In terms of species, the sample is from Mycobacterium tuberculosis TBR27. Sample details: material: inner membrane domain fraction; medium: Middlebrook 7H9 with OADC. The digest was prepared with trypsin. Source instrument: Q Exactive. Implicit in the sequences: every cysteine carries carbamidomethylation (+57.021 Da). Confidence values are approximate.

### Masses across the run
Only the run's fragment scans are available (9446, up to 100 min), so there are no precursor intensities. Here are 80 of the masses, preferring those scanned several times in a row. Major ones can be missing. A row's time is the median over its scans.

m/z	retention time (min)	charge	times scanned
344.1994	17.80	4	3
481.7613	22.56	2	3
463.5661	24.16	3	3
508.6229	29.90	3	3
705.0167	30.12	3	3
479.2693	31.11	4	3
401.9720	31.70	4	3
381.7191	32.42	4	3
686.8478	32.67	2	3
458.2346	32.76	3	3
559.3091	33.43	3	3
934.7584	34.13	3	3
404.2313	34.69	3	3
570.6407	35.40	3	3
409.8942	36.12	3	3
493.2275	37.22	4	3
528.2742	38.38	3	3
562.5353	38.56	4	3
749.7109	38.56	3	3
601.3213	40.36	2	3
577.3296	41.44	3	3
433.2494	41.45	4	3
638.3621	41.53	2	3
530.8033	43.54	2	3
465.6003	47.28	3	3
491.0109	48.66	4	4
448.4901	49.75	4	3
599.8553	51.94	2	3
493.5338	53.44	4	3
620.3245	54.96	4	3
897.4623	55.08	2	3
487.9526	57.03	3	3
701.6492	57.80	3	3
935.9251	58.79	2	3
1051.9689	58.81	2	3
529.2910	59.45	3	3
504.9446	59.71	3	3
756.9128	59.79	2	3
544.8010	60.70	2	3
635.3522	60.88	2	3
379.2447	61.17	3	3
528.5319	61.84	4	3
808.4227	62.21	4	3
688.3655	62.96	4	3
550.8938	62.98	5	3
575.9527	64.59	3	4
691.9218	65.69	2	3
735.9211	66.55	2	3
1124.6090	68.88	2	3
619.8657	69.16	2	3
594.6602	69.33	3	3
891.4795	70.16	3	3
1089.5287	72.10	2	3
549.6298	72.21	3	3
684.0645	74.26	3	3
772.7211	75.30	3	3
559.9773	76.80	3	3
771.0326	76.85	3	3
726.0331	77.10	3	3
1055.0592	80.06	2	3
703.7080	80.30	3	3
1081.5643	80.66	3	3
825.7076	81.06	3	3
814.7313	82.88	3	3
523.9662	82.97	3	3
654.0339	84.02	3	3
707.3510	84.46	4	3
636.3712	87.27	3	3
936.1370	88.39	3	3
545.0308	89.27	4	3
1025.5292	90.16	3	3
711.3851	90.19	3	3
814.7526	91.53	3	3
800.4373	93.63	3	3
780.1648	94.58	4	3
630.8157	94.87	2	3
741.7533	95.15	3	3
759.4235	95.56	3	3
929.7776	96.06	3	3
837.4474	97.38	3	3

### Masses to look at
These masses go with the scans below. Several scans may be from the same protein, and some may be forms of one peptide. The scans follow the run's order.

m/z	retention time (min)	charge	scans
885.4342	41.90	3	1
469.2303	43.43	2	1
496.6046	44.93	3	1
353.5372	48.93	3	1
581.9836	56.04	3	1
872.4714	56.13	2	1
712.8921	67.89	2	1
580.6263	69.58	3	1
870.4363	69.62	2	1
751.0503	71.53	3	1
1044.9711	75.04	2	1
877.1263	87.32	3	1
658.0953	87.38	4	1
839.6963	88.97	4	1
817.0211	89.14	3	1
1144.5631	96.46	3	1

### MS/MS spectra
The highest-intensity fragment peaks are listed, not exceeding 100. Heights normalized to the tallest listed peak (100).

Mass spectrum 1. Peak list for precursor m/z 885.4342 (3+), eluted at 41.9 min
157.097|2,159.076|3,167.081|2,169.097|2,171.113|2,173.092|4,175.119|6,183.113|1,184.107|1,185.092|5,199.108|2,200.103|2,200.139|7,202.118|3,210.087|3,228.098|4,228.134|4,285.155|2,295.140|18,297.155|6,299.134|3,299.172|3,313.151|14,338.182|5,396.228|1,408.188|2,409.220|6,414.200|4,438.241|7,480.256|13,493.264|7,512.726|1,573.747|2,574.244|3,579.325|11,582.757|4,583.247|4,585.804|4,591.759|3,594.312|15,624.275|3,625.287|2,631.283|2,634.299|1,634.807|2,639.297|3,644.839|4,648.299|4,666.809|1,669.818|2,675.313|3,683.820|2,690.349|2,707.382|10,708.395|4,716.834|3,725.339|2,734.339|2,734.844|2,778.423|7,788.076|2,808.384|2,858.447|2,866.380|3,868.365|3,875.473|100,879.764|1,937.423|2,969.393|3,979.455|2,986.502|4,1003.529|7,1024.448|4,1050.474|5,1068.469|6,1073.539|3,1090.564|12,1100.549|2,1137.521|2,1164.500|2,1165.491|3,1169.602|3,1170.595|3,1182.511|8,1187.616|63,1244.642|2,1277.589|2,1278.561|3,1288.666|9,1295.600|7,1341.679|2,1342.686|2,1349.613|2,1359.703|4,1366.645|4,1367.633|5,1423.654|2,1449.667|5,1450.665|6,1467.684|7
Labelled peaks:
  175.12 y1 +R
  338.18 y2 +Y
  409.22 y3 +A
  480.26 y4 +A
  579.33 y5 +V
  707.38 y6 +Q
  778.42 y7 +A
  875.47 y8 +P
  438.24 y8++
  1003.53 y9 +Q
  1090.56 y10 +S
  1187.62 y11 +P
  594.31 y11++
  1288.67 y12 +T
  644.84 y12++
  1359.70 y13 +A
  159.08 b2 +GT
  969.39 b10
  1068.47 b11 +V
  1182.51 b12 +N
  591.76 b12++
  1295.60 b13 +I
  648.30 b13++
  1366.65 b14 +A
  683.82 b14++
  1467.68 b15 +T
  734.34 b15++
  690.35 y6-NH3
  858.45 y8-NH3
  986.50 y9-NH3
  1073.54 y10-NH3
  1170.60 y11-NH3
  585.80 y11-NH3++
  1341.68 y13-H2O
  1342.69 y13-NH3
  228.10 b3-H2O
  299.13 b4-H2O
  1164.50 b12-H2O
  1165.49 b12-NH3
  582.76 b12-H2O++
  583.25 b12-NH3++
  1277.59 b13-H2O
  1278.56 b13-NH3
  639.30 b13-H2O++
  1349.61 b14-NH3
  675.31 b14-NH3++
  1449.67 b15-H2O
  1450.67 b15-NH3
  725.34 b15-H2O++
  879.76 precursor-NH3+++
  157.10 internal PS-CO
  167.08 internal PS-H2O
  169.10 internal PA
  171.11 internal VA
  173.09 internal AT
  185.09 internal PS
  199.11 internal TP
  200.10 internal AQ
  200.14 internal NI-CO
  228.13 internal NI
  295.14 internal PSQ-H2O
  297.16 internal QPA
  299.17 internal NIA
  313.15 internal PSQ
  396.23 internal PAQV
  414.20 internal TPSQ
  708.40 y6 isotope
  734.84 b15++ isotope
  1367.63 b14 isotope
Candidates, best first:
  GTSANQDGHTVNIATPSQPAQVAAYR (prob. 99%)
Source protein: Phthioceranic/hydroxyphthioceranic acid synthase (pks2, P9WQE9)

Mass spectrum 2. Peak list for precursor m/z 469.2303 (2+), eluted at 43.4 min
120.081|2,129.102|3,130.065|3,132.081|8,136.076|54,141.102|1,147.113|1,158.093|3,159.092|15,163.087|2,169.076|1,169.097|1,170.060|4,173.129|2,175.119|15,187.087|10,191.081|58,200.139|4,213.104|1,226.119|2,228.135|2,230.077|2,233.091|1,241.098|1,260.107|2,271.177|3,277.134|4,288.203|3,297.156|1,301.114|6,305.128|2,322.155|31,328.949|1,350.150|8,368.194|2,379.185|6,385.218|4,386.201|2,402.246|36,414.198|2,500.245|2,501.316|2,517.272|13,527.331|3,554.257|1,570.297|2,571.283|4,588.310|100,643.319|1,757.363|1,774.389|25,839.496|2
Labelled peaks:
  175.12 y1 +R
  288.20 y2 +L
  402.25 y3 +N
  517.27 y4 +D
  588.31 y5 +A
  774.39 y6 +W
  350.15 b2 +YW
  158.09 y1-NH3
  271.18 y2-NH3
  385.22 y3-NH3
  500.25 y4-NH3
  570.30 y5-H2O
  571.28 y5-NH3
  757.36 y6-NH3
  379.19 y6-NH3++
  322.16 a2
  200.14 internal NL-CO
  228.14 internal NL
  230.08 internal DN
  301.11 internal ADN
  414.20 internal ADNL
  136.08 Y immonium
  159.09 W immonium
Candidates, best first:
  YWADNLR (prob. 99%)
Source protein: Phthioceranic/hydroxyphthioceranic acid synthase (pks2, P9WQE9)

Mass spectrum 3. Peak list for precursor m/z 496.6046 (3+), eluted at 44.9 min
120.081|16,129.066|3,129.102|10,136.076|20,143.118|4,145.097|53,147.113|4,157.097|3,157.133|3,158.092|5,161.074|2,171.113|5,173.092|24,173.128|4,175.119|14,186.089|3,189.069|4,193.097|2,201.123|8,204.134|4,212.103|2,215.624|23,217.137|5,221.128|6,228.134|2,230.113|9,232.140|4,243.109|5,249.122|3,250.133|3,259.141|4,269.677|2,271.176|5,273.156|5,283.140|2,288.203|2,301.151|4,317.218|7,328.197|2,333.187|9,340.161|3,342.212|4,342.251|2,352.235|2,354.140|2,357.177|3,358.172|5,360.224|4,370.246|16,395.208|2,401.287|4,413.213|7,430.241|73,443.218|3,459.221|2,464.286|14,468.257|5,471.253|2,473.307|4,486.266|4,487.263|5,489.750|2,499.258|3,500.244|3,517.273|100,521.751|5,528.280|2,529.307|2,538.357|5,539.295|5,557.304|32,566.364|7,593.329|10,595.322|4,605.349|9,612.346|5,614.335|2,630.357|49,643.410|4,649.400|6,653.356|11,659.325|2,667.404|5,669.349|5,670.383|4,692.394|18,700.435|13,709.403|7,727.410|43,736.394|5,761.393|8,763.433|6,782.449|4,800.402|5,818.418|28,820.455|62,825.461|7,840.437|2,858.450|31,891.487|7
Labelled peaks:
  175.12 y1 +R
  232.14 y2 +G
  333.19 y3 +T
  430.24 y4 +P
  215.62 y4++
  517.27 y5 +S
  259.14 y5++
  630.36 y6 +L
  761.39 y7 +M
  818.42 y8 +G
  271.18 b3 +KAA
  342.21 b4 +A
  486.27 b6 +GS
  557.30 b7 +A
  670.38 b8 +L
  727.41 b9 +G
  858.45 b10 +M
  158.09 y1-NH3
  413.21 y4-NH3
  499.26 y5-H2O
  500.24 y5-NH3
  250.13 y5-H2O++
  612.35 y6-H2O
  800.40 y8-H2O
  468.26 b6-H2O
  539.30 b7-H2O
  653.36 b8-NH3
  709.40 b9-H2O
  840.44 b10-H2O
  529.31 a7
  129.07 internal AG
  143.12 internal LG-CO
  161.07 internal GM-CO
  171.11 internal LG
  173.13 internal LS-CO
  189.07 internal GM
  201.12 internal LS
Candidates, best first:
  KAAAGSALGMLSPTGR (prob. 99%)
Source protein: Phthioceranic/hydroxyphthioceranic acid synthase (pks2, P9WQE9)

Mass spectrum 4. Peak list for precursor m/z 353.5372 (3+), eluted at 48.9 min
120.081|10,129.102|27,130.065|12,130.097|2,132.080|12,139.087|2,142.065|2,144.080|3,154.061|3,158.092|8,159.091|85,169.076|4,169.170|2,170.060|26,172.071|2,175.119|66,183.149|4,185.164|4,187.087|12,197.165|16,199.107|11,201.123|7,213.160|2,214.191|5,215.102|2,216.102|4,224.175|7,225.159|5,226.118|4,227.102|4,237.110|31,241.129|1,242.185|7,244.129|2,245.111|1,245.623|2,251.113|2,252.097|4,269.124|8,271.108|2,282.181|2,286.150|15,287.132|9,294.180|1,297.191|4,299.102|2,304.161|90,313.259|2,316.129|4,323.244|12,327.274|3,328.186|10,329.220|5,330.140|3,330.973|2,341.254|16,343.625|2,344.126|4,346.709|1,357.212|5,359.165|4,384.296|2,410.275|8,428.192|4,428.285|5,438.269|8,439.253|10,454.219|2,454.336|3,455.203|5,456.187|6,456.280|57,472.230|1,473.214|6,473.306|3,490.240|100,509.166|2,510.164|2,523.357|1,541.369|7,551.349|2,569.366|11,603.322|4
Labelled peaks:
  175.12 y1 +R
  304.16 y2 +E
  490.24 y3 +W
  245.62 y3++
  603.32 y4 +I
  242.19 b2 +KL
  341.25 b3 +V
  456.28 b4 +D
  569.37 b5 +I
  158.09 y1-NH3
  286.15 y2-H2O
  287.13 y2-NH3
  472.23 y3-H2O
  473.21 y3-NH3
  237.11 y3-NH3++
  224.18 b2-H2O
  225.16 b2-NH3
  323.24 b3-H2O
  438.27 b4-H2O
  439.25 b4-NH3
  551.35 b5-H2O
  214.19 a2
  313.26 a3
  428.29 a4
  541.37 a5
  185.16 internal LV-CO
  213.16 internal LV
  215.10 internal VD
  316.13 internal WE
  328.19 internal LVD
  159.09 W immonium
Candidates, best first:
  KLVDIWER (prob. 99%)
Source protein: Phthioceranic/hydroxyphthioceranic acid synthase (pks2, P9WQE9)

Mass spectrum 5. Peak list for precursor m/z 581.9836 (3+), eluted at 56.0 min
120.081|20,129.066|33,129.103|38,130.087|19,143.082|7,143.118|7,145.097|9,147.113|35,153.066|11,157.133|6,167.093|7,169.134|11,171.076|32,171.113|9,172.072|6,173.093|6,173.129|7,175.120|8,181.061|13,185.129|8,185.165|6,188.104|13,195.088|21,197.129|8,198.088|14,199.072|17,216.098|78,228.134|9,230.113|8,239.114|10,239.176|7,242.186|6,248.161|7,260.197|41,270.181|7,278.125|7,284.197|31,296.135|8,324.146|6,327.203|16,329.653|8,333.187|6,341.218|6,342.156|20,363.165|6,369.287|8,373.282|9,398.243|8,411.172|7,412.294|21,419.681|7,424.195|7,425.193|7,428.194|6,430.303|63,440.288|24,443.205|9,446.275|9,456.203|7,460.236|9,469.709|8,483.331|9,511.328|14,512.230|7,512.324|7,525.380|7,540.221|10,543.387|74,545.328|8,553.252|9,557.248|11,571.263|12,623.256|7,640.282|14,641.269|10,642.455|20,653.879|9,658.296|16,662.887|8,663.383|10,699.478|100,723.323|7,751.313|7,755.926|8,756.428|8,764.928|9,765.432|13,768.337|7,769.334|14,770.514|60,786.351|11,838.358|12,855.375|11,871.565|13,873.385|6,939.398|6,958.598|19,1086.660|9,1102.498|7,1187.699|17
Labelled peaks:
  147.11 y1 +K
  260.20 y2 +I
  373.28 y3 +L
  430.30 y4 +G
  543.39 y5 +L
  642.46 y6 +V
  699.48 y7 +G
  770.51 y8 +A
  871.57 y9 +T
  958.60 y10 +S
  1086.66 y11 +Q
  1187.70 y12 +T
  662.89 y13++ +H
  764.93 y15++ +FG
  216.10 b2 +TN
  363.17 b3 +F
  557.25 b5 +GH
  658.30 b6 +T
  329.65 b6++
  786.35 b7 +Q
  873.39 b8 +S
  1102.50 b11 +TAG
  129.10 y1-H2O
  130.09 y1-NH3
  242.19 y2-H2O
  412.29 y4-H2O
  653.88 y13-H2O++
  755.93 y15-H2O++
  198.09 b2-H2O
  199.07 b2-NH3
  540.22 b5-NH3
  640.28 b6-H2O
  641.27 b6-NH3
  768.34 b7-H2O
  769.33 b7-NH3
  855.38 b8-H2O
  428.19 b8-H2O++
  188.10 a2
  129.07 internal AG
  143.12 internal LG-CO
  145.10 internal TA-CO
  167.09 internal GH-CO
  171.11 internal LG
  173.09 internal TA
  195.09 internal GH
  228.13 internal AGV
  230.11 internal TQ
  239.11 internal HT
  270.18 internal GVL
  278.13 internal GHT-H2O
  284.20 internal LGL
  296.14 internal GHT
  327.20 internal GVLG
  341.22 internal AGVL
  342.16 internal FGH
  424.20 internal GHTQ
  443.21 internal FGHT
  456.20 internal NFGH
  120.08 F immonium
  663.38 y13++ isotope
  756.43 y15-H2O++ isotope
  765.43 y15++ isotope
Candidates, best first:
  TNFGHTQSTAGVLGLIK (prob. 99%)
Source protein: Phthioceranic/hydroxyphthioceranic acid synthase (pks2, P9WQE9)

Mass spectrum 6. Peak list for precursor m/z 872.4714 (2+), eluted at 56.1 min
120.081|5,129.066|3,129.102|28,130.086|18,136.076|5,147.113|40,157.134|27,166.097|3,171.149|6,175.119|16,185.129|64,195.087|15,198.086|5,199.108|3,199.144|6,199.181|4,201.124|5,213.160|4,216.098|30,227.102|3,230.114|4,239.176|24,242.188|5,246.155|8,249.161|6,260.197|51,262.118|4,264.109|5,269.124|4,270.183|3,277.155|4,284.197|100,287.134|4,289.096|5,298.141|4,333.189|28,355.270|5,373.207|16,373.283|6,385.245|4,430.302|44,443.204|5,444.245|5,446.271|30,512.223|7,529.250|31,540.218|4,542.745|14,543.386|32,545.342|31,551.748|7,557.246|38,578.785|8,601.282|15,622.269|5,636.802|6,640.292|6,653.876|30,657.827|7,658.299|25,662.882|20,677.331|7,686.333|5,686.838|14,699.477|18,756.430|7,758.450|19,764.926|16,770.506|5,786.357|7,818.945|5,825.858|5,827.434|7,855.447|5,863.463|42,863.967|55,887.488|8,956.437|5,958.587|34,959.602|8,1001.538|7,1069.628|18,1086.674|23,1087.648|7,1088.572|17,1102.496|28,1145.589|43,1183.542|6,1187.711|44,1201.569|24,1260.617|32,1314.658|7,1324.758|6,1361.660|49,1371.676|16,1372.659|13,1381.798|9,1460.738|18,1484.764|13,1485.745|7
Same neutral mass as scan 5, at another charge and at about the same time. The peaks in common include scan 5's y5, y7, y8, y10, y11, y12, y13++ and y15++.
Labelled peaks:
  147.11 y1 +K
  260.20 y2 +I
  373.28 y3 +L
  430.30 y4 +G
  543.39 y5 +L
  699.48 y7 +GV
  770.51 y8 +A
  958.59 y10 +ST
  1086.67 y11 +Q
  1187.71 y12 +T
  1324.76 y13 +H
  662.88 y13++
  1381.80 y14 +G
  764.93 y15++ +F
  216.10 b2 +TN
  557.25 b5 +FGH
  658.30 b6 +T
  786.36 b7 +Q
  1102.50 b11
  551.75 b11++
  1201.57 b12 +V
  601.28 b12++
  1314.66 b13 +L
  657.83 b13++
  1371.68 b14 +G
  686.33 b14++
  1484.76 b15 +L
  129.10 y1-H2O
  130.09 y1-NH3
  242.19 y2-H2O
  355.27 y3-H2O
  1069.63 y11-NH3
  653.88 y13-H2O++
  756.43 y15-NH3++
  198.09 b2-H2O
  540.22 b5-NH3
  640.29 b6-H2O
  956.44 b9-H2O
  542.75 b11-H2O++
  1183.54 b12-H2O
  677.33 b14-H2O++
  529.25 a5
  863.46 precursor-H2O++
  863.97 precursor-NH3++
  129.07 internal AG
  195.09 internal GH
  213.16 internal VL
  230.11 internal TQ
  262.12 internal NF
  270.18 internal GVL
  284.20 internal LGL
  443.20 internal FGHT
  120.08 F immonium
  959.60 y10 isotope
  1372.66 b14 isotope
  1485.75 b15 isotope
Candidates, best first:
  TNFGHTQSTAGVLGLIK (prob. 99%)
Source protein: Phthioceranic/hydroxyphthioceranic acid synthase (pks2, P9WQE9)

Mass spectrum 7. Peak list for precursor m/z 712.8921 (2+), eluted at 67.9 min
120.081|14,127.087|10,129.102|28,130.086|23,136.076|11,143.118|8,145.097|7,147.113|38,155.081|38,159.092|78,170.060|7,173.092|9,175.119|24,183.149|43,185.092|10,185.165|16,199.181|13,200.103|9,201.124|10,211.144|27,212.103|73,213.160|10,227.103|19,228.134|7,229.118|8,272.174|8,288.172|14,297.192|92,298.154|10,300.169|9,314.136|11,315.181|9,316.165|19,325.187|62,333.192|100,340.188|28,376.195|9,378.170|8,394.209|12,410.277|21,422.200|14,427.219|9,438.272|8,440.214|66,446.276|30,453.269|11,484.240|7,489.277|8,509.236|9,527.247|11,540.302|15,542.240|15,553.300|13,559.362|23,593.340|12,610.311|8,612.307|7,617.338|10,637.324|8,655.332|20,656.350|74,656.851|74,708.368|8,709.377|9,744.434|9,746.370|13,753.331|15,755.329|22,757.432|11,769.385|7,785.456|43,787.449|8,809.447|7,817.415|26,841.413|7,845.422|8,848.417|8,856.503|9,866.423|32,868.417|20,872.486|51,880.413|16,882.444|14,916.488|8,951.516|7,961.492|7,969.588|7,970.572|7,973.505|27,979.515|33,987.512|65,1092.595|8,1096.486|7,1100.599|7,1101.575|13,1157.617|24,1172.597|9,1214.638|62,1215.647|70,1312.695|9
Labelled peaks:
  147.11 y1 +K
  333.19 y2 +W
  446.28 y3 +L
  559.36 y4 +L
  785.46 y6 +PE
  872.49 y7 +S
  987.51 y8 +D
  1100.60 y9 +I
  1157.62 y10 +G
  1214.64 y11 +G
  656.35 y12++ +P
  211.14 b2 +LP
  325.19 b4 +GG
  438.27 b5 +I
  553.30 b6 +D
  866.42 b9 +SPE
  979.52 b10 +L
  1092.60 b11 +L
  129.10 y1-H2O
  130.09 y1-NH3
  315.18 y2-H2O
  316.17 y2-NH3
  848.42 b9-H2O
  961.49 b10-H2O
  183.15 a2
  297.19 a4
  410.28 a5
  951.52 a10
  127.09 internal PG-CO
  155.08 internal PG
  185.09 internal SP
  201.12 internal ID-CO
  227.10 internal PE
  228.13 internal GGI
  229.12 internal ID
  272.17 internal LW-CO
  300.17 internal LW
  314.14 internal SPE
  340.19 internal PEL
  427.22 internal SPEL
  440.21 internal PGGID
  453.27 internal PELL
  527.25 internal PGGIDS
  159.09 W immonium
  656.85 y12++ isotope
  1215.65 y11 isotope
Candidates, best first:
  LPGGIDSPELLWK (prob. 99%)
Source protein: Phthioceranic/hydroxyphthioceranic acid synthase (pks2, P9WQE9)
Likely interfering peptide: NPESQAQLVAQGVAEQLSNR [z=3] - y1 175.12, b2 212.10, y3 376.20, y4 489.28, y5 617.34, y6 746.37, b7 755.33, y7 817.42, b8 868.42, y8 916.49, y9 973.51, y10 1101.58, y11 1172.60

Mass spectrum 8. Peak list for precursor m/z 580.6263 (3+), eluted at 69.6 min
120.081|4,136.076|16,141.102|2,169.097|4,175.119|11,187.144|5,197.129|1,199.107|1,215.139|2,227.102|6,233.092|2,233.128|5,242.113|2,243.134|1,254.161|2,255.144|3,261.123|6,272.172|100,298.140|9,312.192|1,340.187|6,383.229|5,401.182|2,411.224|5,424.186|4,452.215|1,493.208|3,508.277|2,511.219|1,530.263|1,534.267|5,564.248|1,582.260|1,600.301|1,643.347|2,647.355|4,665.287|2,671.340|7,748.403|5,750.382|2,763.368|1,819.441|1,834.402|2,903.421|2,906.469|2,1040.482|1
Labelled peaks:
  175.12 y1 +R
  272.17 y2 +P
  534.27 y4 +FD
  647.36 y5 +L
  748.40 y6 +T
  819.44 y7 +A
  906.47 y8 +S
  169.10 b2 +AP
  298.14 b3 +E
  411.22 b4 +I
  508.28 b5 +P
  671.34 b6 +Y
  834.40 b7 +Y
  254.16 y2-H2O
  255.14 y2-NH3
  903.42 b8-H2O
  141.10 a2
  383.23 a4
  643.35 a6
  187.14 internal TL-CO
  197.13 internal TL-H2O
  199.11 internal PE-CO
  215.14 internal TL
  227.10 internal PE
  233.13 internal PY-CO
  243.13 internal EI
  261.12 internal PY
  340.19 internal PEI
  424.19 internal PYY
  511.22 internal PYYS
  582.26 internal PYYSA
  600.30 internal PEIPY
  763.37 internal PEIPYY
  120.08 F immonium
  136.08 Y immonium
Candidates, best first:
  APEIPYYSATLFDPR (prob. 99%)
Source protein: Phthioceranic/hydroxyphthioceranic acid synthase (pks2, P9WQE9)

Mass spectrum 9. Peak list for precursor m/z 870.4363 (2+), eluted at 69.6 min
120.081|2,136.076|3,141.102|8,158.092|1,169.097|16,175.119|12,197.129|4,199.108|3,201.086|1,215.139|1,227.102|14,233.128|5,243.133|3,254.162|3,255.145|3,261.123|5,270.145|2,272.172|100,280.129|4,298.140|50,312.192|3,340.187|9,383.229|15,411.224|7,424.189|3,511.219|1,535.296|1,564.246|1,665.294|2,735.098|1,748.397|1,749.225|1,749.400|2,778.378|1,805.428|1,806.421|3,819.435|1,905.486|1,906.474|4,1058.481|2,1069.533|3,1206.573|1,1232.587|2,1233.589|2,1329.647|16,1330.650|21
Same neutral mass as scan 8, in a different charge state and at about the same time. Recurring here: scan 8's b2, b3, b4, y1, y2, y6, y7 and y8.
Labelled peaks:
  175.12 y1 +R
  272.17 y2 +P
  748.40 y6
  819.44 y7 +A
  906.47 y8 +S
  1069.53 y9 +Y
  1232.59 y10 +Y
  1329.65 y11 +P
  169.10 b2 +AP
  298.14 b3 +E
  411.22 b4 +I
  158.09 y1-NH3
  254.16 y2-H2O
  255.15 y2-NH3
  280.13 b3-H2O
  141.10 a2
  270.15 a3
  383.23 a4
  197.13 internal TL-H2O
  199.11 internal PE-CO
  215.14 internal TL
  227.10 internal PE
  233.13 internal PY-CO
  243.13 internal EI
  261.12 internal PY
  340.19 internal PEI
  424.19 internal PYY
  511.22 internal PYYS
  120.08 F immonium
  136.08 Y immonium
  1233.59 y10 isotope
  1330.65 y11 isotope
Candidates, best first:
  APEIPYYSATLFDPR (prob. 99%)
Source protein: Phthioceranic/hydroxyphthioceranic acid synthase (pks2, P9WQE9)

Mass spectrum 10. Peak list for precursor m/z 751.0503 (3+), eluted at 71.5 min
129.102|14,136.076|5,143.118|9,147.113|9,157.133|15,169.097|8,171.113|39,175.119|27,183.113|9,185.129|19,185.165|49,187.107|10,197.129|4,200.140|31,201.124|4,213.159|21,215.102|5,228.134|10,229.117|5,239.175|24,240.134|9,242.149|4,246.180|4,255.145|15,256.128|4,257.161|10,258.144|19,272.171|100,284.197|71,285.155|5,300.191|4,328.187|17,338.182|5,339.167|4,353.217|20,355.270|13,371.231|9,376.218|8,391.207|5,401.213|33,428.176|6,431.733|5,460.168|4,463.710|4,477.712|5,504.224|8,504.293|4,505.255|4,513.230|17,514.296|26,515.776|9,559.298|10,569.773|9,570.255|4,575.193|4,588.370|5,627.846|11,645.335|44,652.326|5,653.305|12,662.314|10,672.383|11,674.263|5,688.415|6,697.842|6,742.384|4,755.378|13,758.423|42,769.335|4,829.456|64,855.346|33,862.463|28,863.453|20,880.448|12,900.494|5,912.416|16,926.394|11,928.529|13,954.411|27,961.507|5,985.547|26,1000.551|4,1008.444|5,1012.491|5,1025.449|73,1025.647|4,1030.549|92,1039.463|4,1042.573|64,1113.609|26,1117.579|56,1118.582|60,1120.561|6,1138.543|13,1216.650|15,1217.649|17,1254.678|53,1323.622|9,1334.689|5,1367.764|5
Labelled peaks:
  175.12 y1 +R
  272.17 y2 +P
  401.21 y3 +E
  514.30 y4 +L
  645.34 y5 +M
  758.42 y6 +L
  829.46 y7 +A
  928.53 y8 +V
  985.55 y9 +G
  1042.57 y10 +G
  1113.61 y11 +A
  201.12 b2 +SL
  338.18 b3 +H
  855.35 b8
  428.18 b8++
  954.41 b9 +V
  477.71 b9++
  1025.45 b10 +A
  513.23 b10++
  1138.54 b11 +L
  569.77 b11++
  1323.62 b14 +AGG
  662.31 b14++
  255.15 y2-NH3
  183.11 b2-H2O
  504.22 b10-H2O++
  143.12 internal VA-CO
  157.13 internal AL-CO
  171.11 internal VA
  185.13 internal AL
  187.11 internal DV-CO
  215.10 internal DV
  228.13 internal GVA
  242.15 internal LAG
  284.20 internal VAL
  285.16 internal AGGV
Candidates, best first:
  SLHEGESDVALAGGVALMLEPR (prob. 99%)
Source protein: Phthioceranic/hydroxyphthioceranic acid synthase (pks2, P9WQE9)

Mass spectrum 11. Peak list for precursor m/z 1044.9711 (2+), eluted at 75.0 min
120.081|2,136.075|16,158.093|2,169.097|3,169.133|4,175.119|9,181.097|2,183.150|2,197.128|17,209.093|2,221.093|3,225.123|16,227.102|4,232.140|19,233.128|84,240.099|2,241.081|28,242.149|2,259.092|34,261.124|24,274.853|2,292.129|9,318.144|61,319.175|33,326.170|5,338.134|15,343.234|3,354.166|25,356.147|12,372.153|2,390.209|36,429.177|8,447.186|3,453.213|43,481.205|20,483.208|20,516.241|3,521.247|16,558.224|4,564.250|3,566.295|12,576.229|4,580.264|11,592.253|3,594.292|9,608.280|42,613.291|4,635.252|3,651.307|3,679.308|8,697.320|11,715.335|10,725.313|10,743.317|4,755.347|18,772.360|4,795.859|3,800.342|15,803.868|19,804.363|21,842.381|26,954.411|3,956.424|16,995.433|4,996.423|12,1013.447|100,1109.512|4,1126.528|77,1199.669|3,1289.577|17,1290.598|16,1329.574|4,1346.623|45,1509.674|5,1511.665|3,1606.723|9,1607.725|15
Labelled peaks:
  175.12 y1 +R
  232.14 y2 +G
  319.18 y3 +S
  390.21 y4 +A
  521.25 y5 +M
  608.28 y6 +S
  755.35 y7 +F
  842.38 y8 +S
  956.42 y9 +N
  1013.45 y10 +G
  1126.53 y11 +L
  1346.62 y13 +GY
  1509.67 y14 +Y
  1606.72 y15 +P
  803.87 y15++
  225.12 b2 +(pyro)-QL
  354.17 b3 +E
  483.21 b4 +E
  580.26 b5 +P
  743.32 b6 +Y
  800.34 b7 +G
  158.09 y1-NH3
  995.43 y10-H2O
  996.42 y10-NH3
  1109.51 y11-NH3
  1329.57 y13-NH3
  725.31 b6-H2O
  197.13 a2
  326.17 a3
  715.34 a6
  772.36 a7
  209.09 internal EP-H2O
  221.09 internal YG
  227.10 internal EP
  233.13 internal PY-CO
  241.08 internal EE-H2O
  259.09 internal EE
  261.12 internal PY
  318.14 internal PYG
  338.13 internal EEP-H2O
  356.15 internal EEP
  447.19 internal EPYG
  481.21 internal PYGY
  594.29 internal PYGYL
  651.31 internal PYGYLG
  120.08 F immonium
  136.08 Y immonium
  804.36 y15++ isotope
  1607.73 y15 isotope
Candidates, best first:
  (pyro)-QLEEPYGYLGNSFSMASGR (prob. 99%)
Source protein: Phthioceranic/hydroxyphthioceranic acid synthase (pks2, P9WQE9)

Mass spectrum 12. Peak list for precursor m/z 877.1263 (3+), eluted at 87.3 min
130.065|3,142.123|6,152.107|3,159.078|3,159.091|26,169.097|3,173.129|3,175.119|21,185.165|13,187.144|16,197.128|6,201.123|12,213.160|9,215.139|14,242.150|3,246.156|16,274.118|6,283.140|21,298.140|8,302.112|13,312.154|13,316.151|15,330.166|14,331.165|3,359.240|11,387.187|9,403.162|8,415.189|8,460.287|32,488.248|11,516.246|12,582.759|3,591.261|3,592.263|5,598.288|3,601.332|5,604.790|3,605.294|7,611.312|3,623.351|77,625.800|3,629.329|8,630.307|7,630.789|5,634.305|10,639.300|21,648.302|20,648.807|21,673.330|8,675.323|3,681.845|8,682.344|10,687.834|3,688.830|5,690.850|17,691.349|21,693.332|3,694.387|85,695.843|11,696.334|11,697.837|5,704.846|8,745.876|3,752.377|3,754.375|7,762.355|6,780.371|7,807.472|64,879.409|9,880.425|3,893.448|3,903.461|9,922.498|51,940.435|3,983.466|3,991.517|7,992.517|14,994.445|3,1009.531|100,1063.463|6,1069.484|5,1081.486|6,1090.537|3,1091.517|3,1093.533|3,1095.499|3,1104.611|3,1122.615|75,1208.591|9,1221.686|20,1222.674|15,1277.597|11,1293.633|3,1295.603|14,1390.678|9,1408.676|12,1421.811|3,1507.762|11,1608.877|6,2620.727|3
Labelled peaks:
  175.12 y1 +R
  246.16 y2 +A
  359.24 y3 +L
  460.29 y4 +T
  623.35 y5 +Y
  694.39 y6 +A
  807.47 y7 +L
  922.50 y8 +D
  1009.53 y9 +S
  1122.62 y10 +L
  1221.69 y11 +V
  1421.81 y13 +SL
  215.14 b2 +LT
  330.17 b3 +D
  516.25 b4 +W
  629.33 b5 +I
  1093.53 b9
  604.79 b10++ +D
  1295.60 b11 +S
  648.30 b11++
  1408.68 b12 +L
  704.85 b12++
  1507.76 b13 +V
  754.38 b13++
  991.52 y9-H2O
  1104.61 y10-H2O
  197.13 b2-H2O
  312.15 b3-H2O
  1277.60 b11-H2O
  639.30 b11-H2O++
  1390.68 b12-H2O
  695.84 b12-H2O++
  696.33 b12-NH3++
  187.14 a2
  488.25 a4
  601.33 a5
  173.13 internal SL-CO
  185.17 internal LV-CO
  201.12 internal SL
  213.16 internal LV
  242.15 internal IQ
  274.12 internal DW-CO
  298.14 internal DSL-H2O
  302.11 internal DW
  316.15 internal DSL
  387.19 internal ADSL
  403.16 internal TDW
  159.09 W immonium
  331.17 b3 isotope
  648.81 b11++ isotope
  1222.67 y11 isotope
Candidates, best first:
  LTDWIQQHADSLVLSDLAYTLAR (prob. 99%)
Source protein: Phthioceranic/hydroxyphthioceranic acid synthase (pks2, P9WQE9)

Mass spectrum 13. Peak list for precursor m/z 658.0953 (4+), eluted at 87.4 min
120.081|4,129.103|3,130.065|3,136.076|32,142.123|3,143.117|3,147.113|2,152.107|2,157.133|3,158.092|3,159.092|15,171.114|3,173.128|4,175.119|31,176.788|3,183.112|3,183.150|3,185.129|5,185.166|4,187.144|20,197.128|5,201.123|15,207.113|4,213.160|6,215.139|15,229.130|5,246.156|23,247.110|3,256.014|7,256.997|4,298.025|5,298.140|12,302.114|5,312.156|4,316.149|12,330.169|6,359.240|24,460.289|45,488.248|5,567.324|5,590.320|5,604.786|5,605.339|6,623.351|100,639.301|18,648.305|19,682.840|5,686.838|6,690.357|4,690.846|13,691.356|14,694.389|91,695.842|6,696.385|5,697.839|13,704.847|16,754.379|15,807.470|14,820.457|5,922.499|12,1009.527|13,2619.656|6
Same neutral mass as scan 12, at another charge and at about the same time. Shared peaks include scan 12's y2, y3, y4, y5, y6, y7, y8 and y9.
Labelled peaks:
  175.12 y1 +R
  246.16 y2 +A
  359.24 y3 +L
  460.29 y4 +T
  623.35 y5 +Y
  694.39 y6 +A
  807.47 y7 +L
  922.50 y8 +D
  1009.53 y9 +S
  215.14 b2 +LT
  330.17 b3 +D
  604.79 b10++
  648.31 b11++ +S
  704.85 b12++ +L
  754.38 b13++ +V
  158.09 y1-NH3
  229.13 y2-NH3
  605.34 y5-H2O
  197.13 b2-H2O
  312.16 b3-H2O
  639.30 b11-H2O++
  695.84 b12-H2O++
  187.14 a2
  157.13 internal LA-CO
  173.13 internal SL-CO
  183.11 internal SL-H2O
  185.13 internal LA
  185.17 internal LV-CO
  201.12 internal SL
  213.16 internal LV
  298.14 internal DSL-H2O
  302.11 internal DW
  316.15 internal DSL
  136.08 Y immonium
  159.09 W immonium
Candidates, best first:
  LTDWIQQHADSLVLSDLAYTLAR (prob. 99%)
Source protein: Phthioceranic/hydroxyphthioceranic acid synthase (pks2, P9WQE9)

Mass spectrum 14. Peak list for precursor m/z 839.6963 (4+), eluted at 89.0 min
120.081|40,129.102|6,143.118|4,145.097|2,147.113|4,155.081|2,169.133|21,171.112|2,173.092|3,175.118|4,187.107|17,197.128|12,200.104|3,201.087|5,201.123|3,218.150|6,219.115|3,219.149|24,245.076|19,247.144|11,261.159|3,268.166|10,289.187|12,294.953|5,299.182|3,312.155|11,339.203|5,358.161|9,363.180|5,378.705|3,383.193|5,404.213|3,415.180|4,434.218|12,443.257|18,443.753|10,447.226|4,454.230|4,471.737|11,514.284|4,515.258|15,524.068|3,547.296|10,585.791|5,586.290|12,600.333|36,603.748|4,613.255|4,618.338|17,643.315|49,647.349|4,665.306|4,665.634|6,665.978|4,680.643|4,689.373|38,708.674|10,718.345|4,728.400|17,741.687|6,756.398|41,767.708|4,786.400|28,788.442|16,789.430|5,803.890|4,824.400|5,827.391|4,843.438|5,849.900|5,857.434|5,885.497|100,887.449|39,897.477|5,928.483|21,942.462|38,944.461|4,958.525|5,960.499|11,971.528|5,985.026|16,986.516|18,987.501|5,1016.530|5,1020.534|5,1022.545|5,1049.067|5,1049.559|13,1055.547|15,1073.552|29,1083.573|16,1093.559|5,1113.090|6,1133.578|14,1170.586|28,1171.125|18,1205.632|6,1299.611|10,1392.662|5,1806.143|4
Labelled peaks:
  175.12 y1 +R
  363.18 y3 +GM
  434.22 y4 +A
  547.30 y5 +L
  618.34 y6 +A
  689.37 y7 +A
  788.44 y8 +V
  885.50 y9 +P
  443.26 y9++
  1016.53 y10 +M
  1073.55 y11 +G
  247.14 b2 +VF
  447.23 b4 +AE
  647.35 b6 +LS
  928.48 b17++
  985.03 b18++ +I
  1020.53 b19++ +A
  1049.07 b20++ +G
  960.50 b9-H2O
  1083.57 b21-H2O++
  1133.58 b22-NH3++
  219.15 a2
  143.12 internal AV-CO
  169.13 internal PV-CO
  171.11 internal AV
  173.09 internal AE-CO
  187.11 internal SV
  197.13 internal PV
  201.09 internal AE
  201.12 internal LS
  219.12 internal FA
  268.17 internal PVA
  339.20 internal PVAA
  120.08 F immonium
  443.75 y9++ isotope
Candidates, best first:
  VFAELSPHPLLTHAVDQIAGSVGMPVAALAGMR (prob. 99%)
Source protein: Phthioceranic/hydroxyphthioceranic acid synthase (pks2, P9WQE9)

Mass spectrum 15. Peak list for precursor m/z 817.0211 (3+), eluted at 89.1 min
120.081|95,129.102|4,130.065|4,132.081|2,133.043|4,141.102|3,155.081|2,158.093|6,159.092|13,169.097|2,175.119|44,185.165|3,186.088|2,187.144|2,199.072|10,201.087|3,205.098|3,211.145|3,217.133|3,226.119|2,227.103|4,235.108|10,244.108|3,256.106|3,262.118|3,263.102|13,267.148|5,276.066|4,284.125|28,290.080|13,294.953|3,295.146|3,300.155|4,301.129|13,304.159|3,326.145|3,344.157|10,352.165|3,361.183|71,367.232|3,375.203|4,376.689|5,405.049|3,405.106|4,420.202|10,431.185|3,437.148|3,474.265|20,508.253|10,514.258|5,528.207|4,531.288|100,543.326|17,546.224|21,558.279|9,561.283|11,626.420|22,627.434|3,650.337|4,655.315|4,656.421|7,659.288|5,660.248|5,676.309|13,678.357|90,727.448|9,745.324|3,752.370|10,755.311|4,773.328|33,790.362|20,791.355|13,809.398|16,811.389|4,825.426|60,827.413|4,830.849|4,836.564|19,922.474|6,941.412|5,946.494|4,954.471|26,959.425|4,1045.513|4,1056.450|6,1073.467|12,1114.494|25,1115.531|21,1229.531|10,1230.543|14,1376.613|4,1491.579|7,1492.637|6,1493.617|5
Labelled peaks:
  175.12 y1 +R
  304.16 y2 +E
  361.18 y3 +G
  474.27 y4 +I
  531.29 y5 +G
  678.36 y6 +F
  825.43 y7 +F
  954.47 y8 +E
  1114.49 y9 +C
  1229.53 y10 +D
  244.11 b2 +WG
  301.13 b3 +G
  561.28 b5 +FL
  676.31 b6 +D
  1073.47 b10
  158.09 y1-NH3
  344.16 y3-NH3
  514.26 y5-NH3
  773.33 b7-NH3
  941.41 b9-NH3
  1056.45 b10-NH3
  141.10 internal PA-CO
  169.10 internal PA
  205.10 internal GF
  235.11 internal DF-CO
  262.12 internal GGF
  263.10 internal DF
  267.15 internal FF-CO
  276.07 internal DC
  284.13 internal PAD
  290.08 internal CE
  295.15 internal FF
  300.16 internal IGE
  352.17 internal FFG
  375.20 internal GGFL
  405.11 internal DCE
  431.19 internal PADF
  437.15 internal CEF
  546.22 internal PADFD
  120.08 F immonium
  133.04 C(cam) immonium
  159.09 W immonium
  1230.54 y10 isotope
Candidates, best first:
  WGGFLDNPADFDCEFFGIGER (prob. 99%)
Source protein: Phthioceranic/hydroxyphthioceranic acid synthase (pks2, P9WQE9)

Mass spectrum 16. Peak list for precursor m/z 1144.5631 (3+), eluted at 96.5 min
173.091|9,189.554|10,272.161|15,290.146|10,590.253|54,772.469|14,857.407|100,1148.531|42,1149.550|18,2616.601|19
Labelled peaks:
  290.15 y2 +DR
  590.25 y5 +GQD
  857.41 y8 +PAV
  1148.53 y10 +YQ
  173.09 b2 +TA
  272.16 b3 +V
  1149.55 y10 isotope
Candidates, best first:
  TAVIASSVDELIAGLGEVADGDTVYQPAVGQDDR (prob. 60%)
Source protein: Phthioceranic/hydroxyphthioceranic acid synthase (pks2, P9WQE9), if the peptide is right

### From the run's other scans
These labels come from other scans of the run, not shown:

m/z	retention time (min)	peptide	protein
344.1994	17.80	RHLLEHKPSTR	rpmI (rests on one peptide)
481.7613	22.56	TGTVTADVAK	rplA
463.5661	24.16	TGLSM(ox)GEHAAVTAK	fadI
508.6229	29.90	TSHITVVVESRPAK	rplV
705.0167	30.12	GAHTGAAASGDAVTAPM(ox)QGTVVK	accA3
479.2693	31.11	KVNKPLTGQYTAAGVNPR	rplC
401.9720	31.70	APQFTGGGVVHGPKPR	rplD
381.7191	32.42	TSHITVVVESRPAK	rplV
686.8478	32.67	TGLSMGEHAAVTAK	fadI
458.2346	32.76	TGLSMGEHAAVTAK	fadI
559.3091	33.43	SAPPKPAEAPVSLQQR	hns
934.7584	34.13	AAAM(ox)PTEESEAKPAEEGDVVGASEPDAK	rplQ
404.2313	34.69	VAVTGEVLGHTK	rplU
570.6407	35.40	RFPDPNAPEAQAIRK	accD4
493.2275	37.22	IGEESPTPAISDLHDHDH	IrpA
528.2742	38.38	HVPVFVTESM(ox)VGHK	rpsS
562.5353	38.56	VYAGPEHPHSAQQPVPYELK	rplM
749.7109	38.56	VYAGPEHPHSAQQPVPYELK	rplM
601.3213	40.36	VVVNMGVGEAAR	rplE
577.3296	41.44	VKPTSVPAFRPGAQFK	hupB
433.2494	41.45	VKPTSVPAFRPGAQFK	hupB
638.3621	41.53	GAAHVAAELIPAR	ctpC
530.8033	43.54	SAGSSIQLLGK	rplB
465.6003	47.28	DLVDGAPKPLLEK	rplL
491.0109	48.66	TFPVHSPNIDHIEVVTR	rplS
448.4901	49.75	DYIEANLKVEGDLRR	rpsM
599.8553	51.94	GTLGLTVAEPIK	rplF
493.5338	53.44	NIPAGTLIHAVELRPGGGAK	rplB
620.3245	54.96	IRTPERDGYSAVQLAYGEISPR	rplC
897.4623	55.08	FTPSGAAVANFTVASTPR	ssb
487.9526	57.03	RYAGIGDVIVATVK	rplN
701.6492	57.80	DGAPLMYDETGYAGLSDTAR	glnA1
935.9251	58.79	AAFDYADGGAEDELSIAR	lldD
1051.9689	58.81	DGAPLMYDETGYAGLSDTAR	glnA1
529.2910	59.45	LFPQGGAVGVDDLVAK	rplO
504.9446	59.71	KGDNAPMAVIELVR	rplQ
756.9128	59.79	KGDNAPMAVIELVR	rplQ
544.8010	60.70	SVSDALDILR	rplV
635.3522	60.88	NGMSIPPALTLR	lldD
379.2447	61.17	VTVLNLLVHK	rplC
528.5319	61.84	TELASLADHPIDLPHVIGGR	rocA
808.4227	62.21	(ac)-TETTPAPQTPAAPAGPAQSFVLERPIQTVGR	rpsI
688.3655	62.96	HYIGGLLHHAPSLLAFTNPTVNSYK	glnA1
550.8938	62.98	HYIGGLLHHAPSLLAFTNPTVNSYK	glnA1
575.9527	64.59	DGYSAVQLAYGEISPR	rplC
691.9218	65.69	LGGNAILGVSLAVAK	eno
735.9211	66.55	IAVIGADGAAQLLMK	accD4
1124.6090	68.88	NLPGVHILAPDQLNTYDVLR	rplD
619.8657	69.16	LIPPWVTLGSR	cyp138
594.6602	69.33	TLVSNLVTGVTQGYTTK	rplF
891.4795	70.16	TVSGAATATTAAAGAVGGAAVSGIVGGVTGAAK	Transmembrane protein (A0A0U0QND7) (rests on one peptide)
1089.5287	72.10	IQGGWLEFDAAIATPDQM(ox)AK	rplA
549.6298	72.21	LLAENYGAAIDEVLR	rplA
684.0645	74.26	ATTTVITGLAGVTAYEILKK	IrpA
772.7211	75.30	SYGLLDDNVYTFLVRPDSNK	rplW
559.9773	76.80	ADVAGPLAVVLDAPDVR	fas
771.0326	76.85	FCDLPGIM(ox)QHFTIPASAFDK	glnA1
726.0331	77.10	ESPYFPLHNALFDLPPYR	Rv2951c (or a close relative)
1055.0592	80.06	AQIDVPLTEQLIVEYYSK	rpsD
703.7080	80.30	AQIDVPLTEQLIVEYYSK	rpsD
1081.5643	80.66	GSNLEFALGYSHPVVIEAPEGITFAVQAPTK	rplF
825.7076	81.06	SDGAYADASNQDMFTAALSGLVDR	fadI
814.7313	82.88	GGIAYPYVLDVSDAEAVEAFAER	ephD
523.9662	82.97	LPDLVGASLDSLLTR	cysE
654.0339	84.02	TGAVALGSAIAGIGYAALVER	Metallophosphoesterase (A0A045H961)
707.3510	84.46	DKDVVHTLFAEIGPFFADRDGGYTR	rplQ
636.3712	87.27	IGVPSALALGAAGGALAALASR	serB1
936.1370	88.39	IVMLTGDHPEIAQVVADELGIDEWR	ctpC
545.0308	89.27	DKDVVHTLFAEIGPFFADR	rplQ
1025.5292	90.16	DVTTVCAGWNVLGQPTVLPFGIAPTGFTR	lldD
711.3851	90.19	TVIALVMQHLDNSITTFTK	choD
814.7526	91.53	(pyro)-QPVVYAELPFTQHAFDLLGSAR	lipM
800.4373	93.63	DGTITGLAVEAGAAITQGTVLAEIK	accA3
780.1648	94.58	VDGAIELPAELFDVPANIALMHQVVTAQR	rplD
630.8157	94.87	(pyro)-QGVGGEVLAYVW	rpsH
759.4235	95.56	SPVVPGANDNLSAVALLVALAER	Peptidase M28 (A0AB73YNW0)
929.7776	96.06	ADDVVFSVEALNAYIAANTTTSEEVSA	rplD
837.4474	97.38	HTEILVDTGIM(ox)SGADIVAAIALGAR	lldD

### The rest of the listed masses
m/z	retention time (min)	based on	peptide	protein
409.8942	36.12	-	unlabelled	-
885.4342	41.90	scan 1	GTSANQDGHTVNIATPSQPAQVAAYR	pks2
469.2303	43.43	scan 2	YWADNLR	pks2
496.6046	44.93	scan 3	KAAAGSALGMLSPTGR	pks2
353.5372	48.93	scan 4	KLVDIWER	pks2
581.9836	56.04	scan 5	TNFGHTQSTAGVLGLIK	pks2
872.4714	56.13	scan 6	TNFGHTQSTAGVLGLIK	pks2
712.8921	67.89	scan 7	LPGGIDSPELLWK	pks2
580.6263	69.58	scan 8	APEIPYYSATLFDPR	pks2
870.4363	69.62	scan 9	APEIPYYSATLFDPR	pks2
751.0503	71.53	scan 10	SLHEGESDVALAGGVALMLEPR	pks2
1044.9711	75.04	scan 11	(pyro)-QLEEPYGYLGNSFSMASGR	pks2
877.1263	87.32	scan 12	LTDWIQQHADSLVLSDLAYTLAR	pks2
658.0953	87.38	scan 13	LTDWIQQHADSLVLSDLAYTLAR	pks2
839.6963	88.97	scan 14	VFAELSPHPLLTHAVDQIAGSVGMPVAALAGMR	pks2
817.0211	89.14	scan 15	WGGFLDNPADFDCEFFGIGER	pks2
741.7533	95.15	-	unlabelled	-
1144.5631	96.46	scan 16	TAVIASSVDELIAGLGEVADGDTVYQPAVGQDDR (uncertain)	pks2, if the peptide is right

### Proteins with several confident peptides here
- Scans 1, 2, 3, 4, 5, 6, 7, 8, 9, 10, 11, 12, 13, 14 and 15: 12 peptides of Phthioceranic/hydroxyphthioceranic acid synthase (pks2, P9WQE9). These scans cover residues 36-48, 85-105, 160-178, 209-246, 287-312, 363-379, 486-508, 723-730, 767-781, 790-796 and 815-847 of its 2126 residues. Scan 16 may belong here too.